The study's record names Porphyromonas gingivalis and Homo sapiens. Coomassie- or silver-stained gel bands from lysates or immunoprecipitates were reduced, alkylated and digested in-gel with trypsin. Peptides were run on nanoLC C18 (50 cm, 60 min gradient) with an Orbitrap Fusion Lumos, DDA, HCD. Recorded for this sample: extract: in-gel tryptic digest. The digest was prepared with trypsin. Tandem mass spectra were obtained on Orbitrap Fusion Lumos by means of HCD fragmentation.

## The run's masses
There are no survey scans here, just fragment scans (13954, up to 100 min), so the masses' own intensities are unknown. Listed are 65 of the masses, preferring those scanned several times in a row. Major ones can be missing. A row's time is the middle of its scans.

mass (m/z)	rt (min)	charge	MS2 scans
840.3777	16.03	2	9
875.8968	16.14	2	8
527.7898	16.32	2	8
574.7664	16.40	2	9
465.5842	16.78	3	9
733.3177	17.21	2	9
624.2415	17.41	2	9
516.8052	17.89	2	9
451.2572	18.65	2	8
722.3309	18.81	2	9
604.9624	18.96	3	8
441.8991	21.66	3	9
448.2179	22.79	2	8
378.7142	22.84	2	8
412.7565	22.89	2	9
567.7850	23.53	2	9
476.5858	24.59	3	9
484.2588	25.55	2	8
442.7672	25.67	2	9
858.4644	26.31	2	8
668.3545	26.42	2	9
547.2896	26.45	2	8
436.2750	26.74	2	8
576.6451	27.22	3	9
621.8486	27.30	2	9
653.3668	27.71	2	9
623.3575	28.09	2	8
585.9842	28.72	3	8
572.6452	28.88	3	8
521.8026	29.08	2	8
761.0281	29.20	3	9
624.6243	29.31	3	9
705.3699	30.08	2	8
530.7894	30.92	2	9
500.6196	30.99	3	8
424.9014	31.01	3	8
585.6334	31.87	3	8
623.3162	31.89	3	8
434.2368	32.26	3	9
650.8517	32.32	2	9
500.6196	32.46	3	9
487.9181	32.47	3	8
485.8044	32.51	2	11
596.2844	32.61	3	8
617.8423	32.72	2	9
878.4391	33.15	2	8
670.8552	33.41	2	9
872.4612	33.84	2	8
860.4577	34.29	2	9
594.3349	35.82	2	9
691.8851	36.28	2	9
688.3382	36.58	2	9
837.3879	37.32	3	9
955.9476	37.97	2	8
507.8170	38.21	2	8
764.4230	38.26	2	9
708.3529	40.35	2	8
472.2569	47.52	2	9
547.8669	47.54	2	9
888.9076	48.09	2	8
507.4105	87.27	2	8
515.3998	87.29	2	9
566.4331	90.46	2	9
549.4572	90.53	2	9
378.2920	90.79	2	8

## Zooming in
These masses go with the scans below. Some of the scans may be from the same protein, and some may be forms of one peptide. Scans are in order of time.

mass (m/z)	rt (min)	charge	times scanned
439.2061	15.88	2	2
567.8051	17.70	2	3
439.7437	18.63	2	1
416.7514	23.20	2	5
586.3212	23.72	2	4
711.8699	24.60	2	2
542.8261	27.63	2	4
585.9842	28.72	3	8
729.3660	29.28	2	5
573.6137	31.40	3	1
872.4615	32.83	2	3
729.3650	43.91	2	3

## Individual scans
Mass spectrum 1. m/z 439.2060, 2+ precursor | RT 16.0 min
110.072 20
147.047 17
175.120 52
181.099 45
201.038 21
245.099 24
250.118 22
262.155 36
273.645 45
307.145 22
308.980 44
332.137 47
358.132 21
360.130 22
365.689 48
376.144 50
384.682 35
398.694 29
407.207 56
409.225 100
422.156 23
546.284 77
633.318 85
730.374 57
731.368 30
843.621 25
Assigned peaks:
409.225 y3
633.318 y5
546.284 y4
730.374 y6
407.207 precursor-CH4SO(2+)
175.120 y1
365.689 y6(2+)
332.137 b3
273.645 y4(2+)
181.099 b2-CH4SO
262.155 y2
245.099 b2
110.072 immonium H
Hits:
#1 M[Oxidation]PSHFSR (confidence 99%)

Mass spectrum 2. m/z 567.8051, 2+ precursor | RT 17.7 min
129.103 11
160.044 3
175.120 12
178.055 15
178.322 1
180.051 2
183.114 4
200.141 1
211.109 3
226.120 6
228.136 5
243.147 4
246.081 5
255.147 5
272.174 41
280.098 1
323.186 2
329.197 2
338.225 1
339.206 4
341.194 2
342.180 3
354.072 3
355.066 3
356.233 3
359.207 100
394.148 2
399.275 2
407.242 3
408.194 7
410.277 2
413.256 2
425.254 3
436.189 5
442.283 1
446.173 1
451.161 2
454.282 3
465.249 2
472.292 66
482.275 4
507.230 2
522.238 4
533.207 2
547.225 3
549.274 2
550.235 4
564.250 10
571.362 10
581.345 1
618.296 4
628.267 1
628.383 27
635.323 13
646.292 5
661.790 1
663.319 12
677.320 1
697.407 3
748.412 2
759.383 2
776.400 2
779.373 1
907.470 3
Assigned peaks:
359.207 y3
472.292 y4
272.174 y2
628.383 y6
635.323 a6
663.319 b6
175.120 y1
564.250 b5
571.362 y5
228.136 b2
255.147 y2-NH3
436.189 internal KC[Trioxidation]GV
646.292 b6-NH3
243.147 internal NK
339.206 b3-NH3
356.233 b3
211.109 b2-NH3
907.470 y8
547.225 b5-NH3
454.282 y4-H2O
342.180 y3-NH3
451.161 internal NKC[Trioxidation]G
748.412 a7
776.400 b7
507.230 b4
341.194 y3-H2O
759.383 b7-NH3
200.141 a2
338.225 b3-H2O
779.373 y7
280.098 internal KC[Trioxidation]
Hits:
#1 LNKC[Trioxidation]GVISPR (confidence 90%)

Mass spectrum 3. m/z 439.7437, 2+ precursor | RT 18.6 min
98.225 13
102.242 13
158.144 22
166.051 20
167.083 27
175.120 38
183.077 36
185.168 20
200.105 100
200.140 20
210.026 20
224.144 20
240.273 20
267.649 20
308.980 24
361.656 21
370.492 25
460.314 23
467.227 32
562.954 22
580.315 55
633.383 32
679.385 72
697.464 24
Assigned peaks:
200.105 b2
679.385 y5
580.315 y4
175.120 y1
183.077 b2-NH3
467.227 y3
Hits:
#1 AQVIYT[Formyl]R (confidence 85%)

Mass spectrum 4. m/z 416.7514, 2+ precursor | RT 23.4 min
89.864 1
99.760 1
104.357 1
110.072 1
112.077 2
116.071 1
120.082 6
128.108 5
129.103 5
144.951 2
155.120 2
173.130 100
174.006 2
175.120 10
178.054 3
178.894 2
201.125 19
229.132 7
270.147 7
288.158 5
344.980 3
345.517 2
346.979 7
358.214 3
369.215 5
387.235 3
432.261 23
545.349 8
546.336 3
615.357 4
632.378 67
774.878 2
Assigned peaks:
173.130 a2
632.378 y6
432.261 y4
201.125 b2
175.120 y1
545.349 y5
229.132 y2-NH3
270.147 b3-H2O
288.158 b3
615.357 y6-NH3
Hits:
#1 SISISVAR (confidence 75%)

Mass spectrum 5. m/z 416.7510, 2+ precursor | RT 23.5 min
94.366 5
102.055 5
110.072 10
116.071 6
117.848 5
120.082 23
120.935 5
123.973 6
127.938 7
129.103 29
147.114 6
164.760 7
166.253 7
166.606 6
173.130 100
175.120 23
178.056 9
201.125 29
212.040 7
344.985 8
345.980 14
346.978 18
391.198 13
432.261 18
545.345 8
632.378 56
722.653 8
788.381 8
Assigned peaks:
173.130 a2
632.378 y6
201.125 b2
175.120 y1
432.261 y4
545.345 y5
Hits:
#1 SISISVAR (confidence 85%)

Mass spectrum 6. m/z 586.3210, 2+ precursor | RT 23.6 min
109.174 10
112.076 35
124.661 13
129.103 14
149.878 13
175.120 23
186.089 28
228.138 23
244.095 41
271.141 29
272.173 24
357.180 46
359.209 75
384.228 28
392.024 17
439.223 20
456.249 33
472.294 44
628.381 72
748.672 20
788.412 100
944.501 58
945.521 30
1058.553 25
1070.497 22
Against scan 2, this peptide measures about 37.03 Da heavier. Shared peaks include scan 2's b2, y1, y2, y3, y4 and y6. Moved by the same mass: scan 2's y8 to 944.501.
Assigned peaks:
788.412 y7
359.209 y3
628.381 y6
944.501 y8
472.294 y4
271.141 internal NK[Formyl]
384.228 b3
1058.553 y9
272.173 y2
175.120 y1
228.138 b2
Hits:
#1 LNK[Formyl]C[Carbamidomethyl]GVISPR (confidence 90%)

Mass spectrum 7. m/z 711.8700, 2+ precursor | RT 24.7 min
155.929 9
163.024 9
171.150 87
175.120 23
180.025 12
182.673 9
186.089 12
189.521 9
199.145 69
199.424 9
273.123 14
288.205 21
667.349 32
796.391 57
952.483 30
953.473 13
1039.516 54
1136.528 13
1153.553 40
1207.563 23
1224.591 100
Assigned peaks:
1224.591 y10
171.150 a2
199.145 b2
796.391 y6
1039.516 y8
1153.553 y9
667.349 y5
952.483 y7
175.120 y1
1207.563 y10-NH3
288.205 y2
273.123 internal ANS
1136.528 y9-NH3
186.089 internal AN
Hits:
#1 VVANSK[Formyl]ESYELR (confidence 90%)

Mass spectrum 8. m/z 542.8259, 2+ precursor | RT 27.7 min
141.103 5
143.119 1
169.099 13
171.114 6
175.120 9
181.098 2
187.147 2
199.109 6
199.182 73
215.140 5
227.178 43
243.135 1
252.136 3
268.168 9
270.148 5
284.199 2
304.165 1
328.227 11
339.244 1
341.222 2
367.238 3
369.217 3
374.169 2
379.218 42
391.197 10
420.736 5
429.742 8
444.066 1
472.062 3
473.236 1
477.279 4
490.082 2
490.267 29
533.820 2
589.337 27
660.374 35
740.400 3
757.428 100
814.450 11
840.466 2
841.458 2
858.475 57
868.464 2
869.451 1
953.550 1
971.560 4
Assigned peaks:
757.428 y7
199.182 a2
858.475 y8
227.178 b2
379.218 y7(2+)
660.374 y6
490.267 y4
589.337 y5
169.099 internal PA
328.227 b3
391.197 y3
268.168 internal PAV
175.120 y1
429.742 y8(2+)
199.109 internal TP
171.114 internal AV
215.140 internal IT
270.148 internal TPA
141.103 internal PA-CO
420.736 y8-H2O(2+)
477.279 y9-H2O(2+)
971.560 y9
369.217 internal TPAV
252.136 internal TPA-H2O
367.238 internal PAVV
740.400 y7-NH3
840.466 y8-H2O
374.169 y3-NH3
841.458 y8-NH3
181.098 internal TP-H2O
533.820 precursor-H2O(2+)
187.147 internal IT-CO
143.119 internal AV-CO
473.236 y4-NH3
304.165 y2
953.550 y9-H2O
Hits:
#1 LITPAVVSER (confidence 99%)

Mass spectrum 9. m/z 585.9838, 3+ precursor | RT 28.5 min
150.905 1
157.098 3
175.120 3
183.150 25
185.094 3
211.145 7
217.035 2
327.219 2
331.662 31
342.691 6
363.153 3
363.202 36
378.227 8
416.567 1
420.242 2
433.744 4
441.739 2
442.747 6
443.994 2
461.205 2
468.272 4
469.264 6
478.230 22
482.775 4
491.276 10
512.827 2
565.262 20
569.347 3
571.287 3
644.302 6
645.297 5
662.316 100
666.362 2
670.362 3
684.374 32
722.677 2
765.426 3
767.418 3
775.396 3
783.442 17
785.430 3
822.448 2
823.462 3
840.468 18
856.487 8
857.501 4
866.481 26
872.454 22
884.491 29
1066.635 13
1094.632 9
Assigned peaks:
662.316 y6
363.202 y3
684.374 b6
331.662 y6(2+)
884.491 b8
866.481 b8-H2O
183.150 internal PI-CO
478.230 y4
872.454 y8
565.262 y5
783.442 b7
1066.635 a10
491.276 b9(2+)
1094.632 b10
211.145 internal PI
644.302 y6-H2O
442.747 b8(2+)
342.691 b6(2+)
433.744 b8-H2O(2+)
569.347 b5
157.098 internal PS-CO
175.120 y1
765.426 b7-H2O
185.094 internal PS
775.396 y7
666.362 b6-H2O
327.219 b3
461.205 y4-NH3
Hits:
#1 IGRIEDVTPIPSDSTR (confidence 99%)

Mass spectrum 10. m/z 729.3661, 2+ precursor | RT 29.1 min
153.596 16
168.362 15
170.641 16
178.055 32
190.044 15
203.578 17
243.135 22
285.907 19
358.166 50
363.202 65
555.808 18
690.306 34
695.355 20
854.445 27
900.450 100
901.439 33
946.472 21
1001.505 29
Assigned peaks:
900.450 y8
363.202 y3
358.166 b3
690.306 y6
1001.505 y9
243.135 b2
Hits:
#1 IEDVTPIPS[Formyl]DSTR (confidence 80%)
#2 IEDVTPIPSDS[Formyl]TR (confidence 5%)
The site of the modification is ambiguous.

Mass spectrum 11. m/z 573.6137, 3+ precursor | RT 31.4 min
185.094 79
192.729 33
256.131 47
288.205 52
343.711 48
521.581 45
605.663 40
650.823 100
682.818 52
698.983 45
Assigned peaks:
650.823 y12-CH4SO(2+)
185.094 b2
682.818 y12(2+)
288.205 y2
343.711 y6(2+)
256.131 b3
Hits:
#1 [Acetyl]-AAAVAM[Oxidation]ETDDAGNRLR (confidence 90%)

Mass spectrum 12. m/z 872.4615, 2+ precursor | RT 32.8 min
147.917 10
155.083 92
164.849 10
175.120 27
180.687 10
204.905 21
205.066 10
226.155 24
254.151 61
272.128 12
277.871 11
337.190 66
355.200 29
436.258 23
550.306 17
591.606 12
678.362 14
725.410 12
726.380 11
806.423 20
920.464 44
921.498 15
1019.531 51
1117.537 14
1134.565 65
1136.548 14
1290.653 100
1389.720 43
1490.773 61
Assigned peaks:
1290.653 y10
155.083 b2
337.190 b4-H2O
1134.565 y9
254.151 b3
1490.773 y12
1019.531 y8
920.464 y7
1389.720 y11
355.200 b4
175.120 y1
226.155 a3
436.258 b5-H2O
806.423 y6
550.306 y4
1117.537 y9-NH3
678.362 y5
272.128 internal K[Formyl]D
Hits:
#1 PGVTVK[Formyl]DVNQQEFVR (confidence 90%)

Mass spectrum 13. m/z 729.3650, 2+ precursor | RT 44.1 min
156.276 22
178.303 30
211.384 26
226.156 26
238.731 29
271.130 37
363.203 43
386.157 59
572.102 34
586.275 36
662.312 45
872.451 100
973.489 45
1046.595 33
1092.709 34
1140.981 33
Relative to scan 9, the neutral mass is about 298.21 Da lighter. The peaks in common include that scan's y3, y6 and y8. Shifted by that mass: scan 9's b5 to 271.130 (b2 here), b6 to 386.157 (b3 here), b8 to 586.275 (b5 here).
Assigned peaks:
872.451 y8
386.157 b3
662.312 y6
973.489 y9
363.203 y3
271.130 b2
586.275 b5
Hits:
#1 [Formyl]-IEDVTPIPSDSTR (confidence 90%)

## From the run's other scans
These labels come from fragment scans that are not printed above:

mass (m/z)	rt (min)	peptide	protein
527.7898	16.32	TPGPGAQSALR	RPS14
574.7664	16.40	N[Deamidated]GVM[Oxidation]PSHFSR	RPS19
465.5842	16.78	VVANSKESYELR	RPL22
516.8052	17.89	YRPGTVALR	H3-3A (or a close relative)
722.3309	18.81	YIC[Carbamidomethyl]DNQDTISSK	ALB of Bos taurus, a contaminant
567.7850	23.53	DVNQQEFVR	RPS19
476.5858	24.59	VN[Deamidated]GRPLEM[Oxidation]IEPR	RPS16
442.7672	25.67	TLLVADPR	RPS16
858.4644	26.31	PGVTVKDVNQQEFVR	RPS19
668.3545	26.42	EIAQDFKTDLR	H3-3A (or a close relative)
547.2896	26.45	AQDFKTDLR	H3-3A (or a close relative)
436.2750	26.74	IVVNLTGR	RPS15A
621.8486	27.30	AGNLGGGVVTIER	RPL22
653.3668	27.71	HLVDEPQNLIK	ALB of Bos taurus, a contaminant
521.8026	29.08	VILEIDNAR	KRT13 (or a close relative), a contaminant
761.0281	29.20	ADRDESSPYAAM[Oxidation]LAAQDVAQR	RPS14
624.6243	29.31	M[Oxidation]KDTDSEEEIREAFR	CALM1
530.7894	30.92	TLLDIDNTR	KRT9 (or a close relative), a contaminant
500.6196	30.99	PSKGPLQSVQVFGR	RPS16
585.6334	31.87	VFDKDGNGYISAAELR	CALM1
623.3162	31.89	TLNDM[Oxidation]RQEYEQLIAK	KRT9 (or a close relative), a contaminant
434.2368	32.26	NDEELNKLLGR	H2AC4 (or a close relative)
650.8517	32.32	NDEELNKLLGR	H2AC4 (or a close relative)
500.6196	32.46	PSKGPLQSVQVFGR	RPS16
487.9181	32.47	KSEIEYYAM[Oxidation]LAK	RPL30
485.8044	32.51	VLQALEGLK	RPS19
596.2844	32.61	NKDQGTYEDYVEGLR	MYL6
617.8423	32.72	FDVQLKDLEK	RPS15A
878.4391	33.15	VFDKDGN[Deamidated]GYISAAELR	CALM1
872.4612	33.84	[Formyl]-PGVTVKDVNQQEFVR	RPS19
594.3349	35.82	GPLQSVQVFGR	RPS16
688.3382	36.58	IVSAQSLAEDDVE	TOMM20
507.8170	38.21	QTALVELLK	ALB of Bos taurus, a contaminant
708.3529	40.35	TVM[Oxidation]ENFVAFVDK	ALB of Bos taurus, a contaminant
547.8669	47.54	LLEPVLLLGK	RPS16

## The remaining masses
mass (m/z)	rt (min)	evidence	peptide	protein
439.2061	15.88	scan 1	M[Oxidation]PSHFSR	RPS19
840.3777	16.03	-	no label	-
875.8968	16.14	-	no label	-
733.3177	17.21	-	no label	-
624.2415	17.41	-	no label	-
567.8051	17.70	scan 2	LNKC[Trioxidation]GVISPR	RPS15A
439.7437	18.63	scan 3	AQVIYT[Formyl]R	RPS25
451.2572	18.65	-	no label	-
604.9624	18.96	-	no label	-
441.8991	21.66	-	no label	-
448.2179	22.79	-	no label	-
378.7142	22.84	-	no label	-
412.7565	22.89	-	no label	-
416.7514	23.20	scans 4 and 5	SISISVAR	KRT1 (or a close relative), a contaminant
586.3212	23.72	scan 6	LNK[Formyl]C[Carbamidomethyl]GVISPR	RPS15A
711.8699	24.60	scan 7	VVANSK[Formyl]ESYELR	RPL22
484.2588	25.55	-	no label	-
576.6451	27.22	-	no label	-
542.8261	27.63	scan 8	LITPAVVSER	RPS25
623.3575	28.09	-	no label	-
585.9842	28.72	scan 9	IGRIEDVTPIPSDSTR	RPS14
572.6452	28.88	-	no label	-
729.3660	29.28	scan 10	IEDVTPIPS[Formyl]DSTR (site uncertain)	RPS14
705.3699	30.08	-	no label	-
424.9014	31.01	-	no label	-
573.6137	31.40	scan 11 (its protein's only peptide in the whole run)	[Acetyl]-AAAVAM[Oxidation]ETDDAGNRLR	MED31 (rests on one peptide)
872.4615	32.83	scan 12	PGVTVK[Formyl]DVNQQEFVR	RPS19
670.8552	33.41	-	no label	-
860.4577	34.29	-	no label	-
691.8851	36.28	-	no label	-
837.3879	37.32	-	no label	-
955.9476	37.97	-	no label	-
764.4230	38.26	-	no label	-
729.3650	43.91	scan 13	[Formyl]-IEDVTPIPSDSTR	RPS14
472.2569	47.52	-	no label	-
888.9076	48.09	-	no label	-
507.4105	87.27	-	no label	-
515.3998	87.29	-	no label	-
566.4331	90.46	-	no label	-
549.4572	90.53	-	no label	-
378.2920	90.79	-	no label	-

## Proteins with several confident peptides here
- Scans 1 and 12: 2 peptides of Small ribosomal subunit protein eS19 (RPS19, P39019). These scans cover residues 2-16 and 88-94 of its 145 residues.
- Scans 3 and 8: 2 peptides of Small ribosomal subunit protein eS25 (RPS25, P62851). These scans cover residues 67-76 and 105-111 of its 125 residues.
- Scans 9, 10 and 13: 2 peptides of Small ribosomal subunit protein uS11 (RPS14, P62263). These scans cover residues 126-141 of its 151 residues.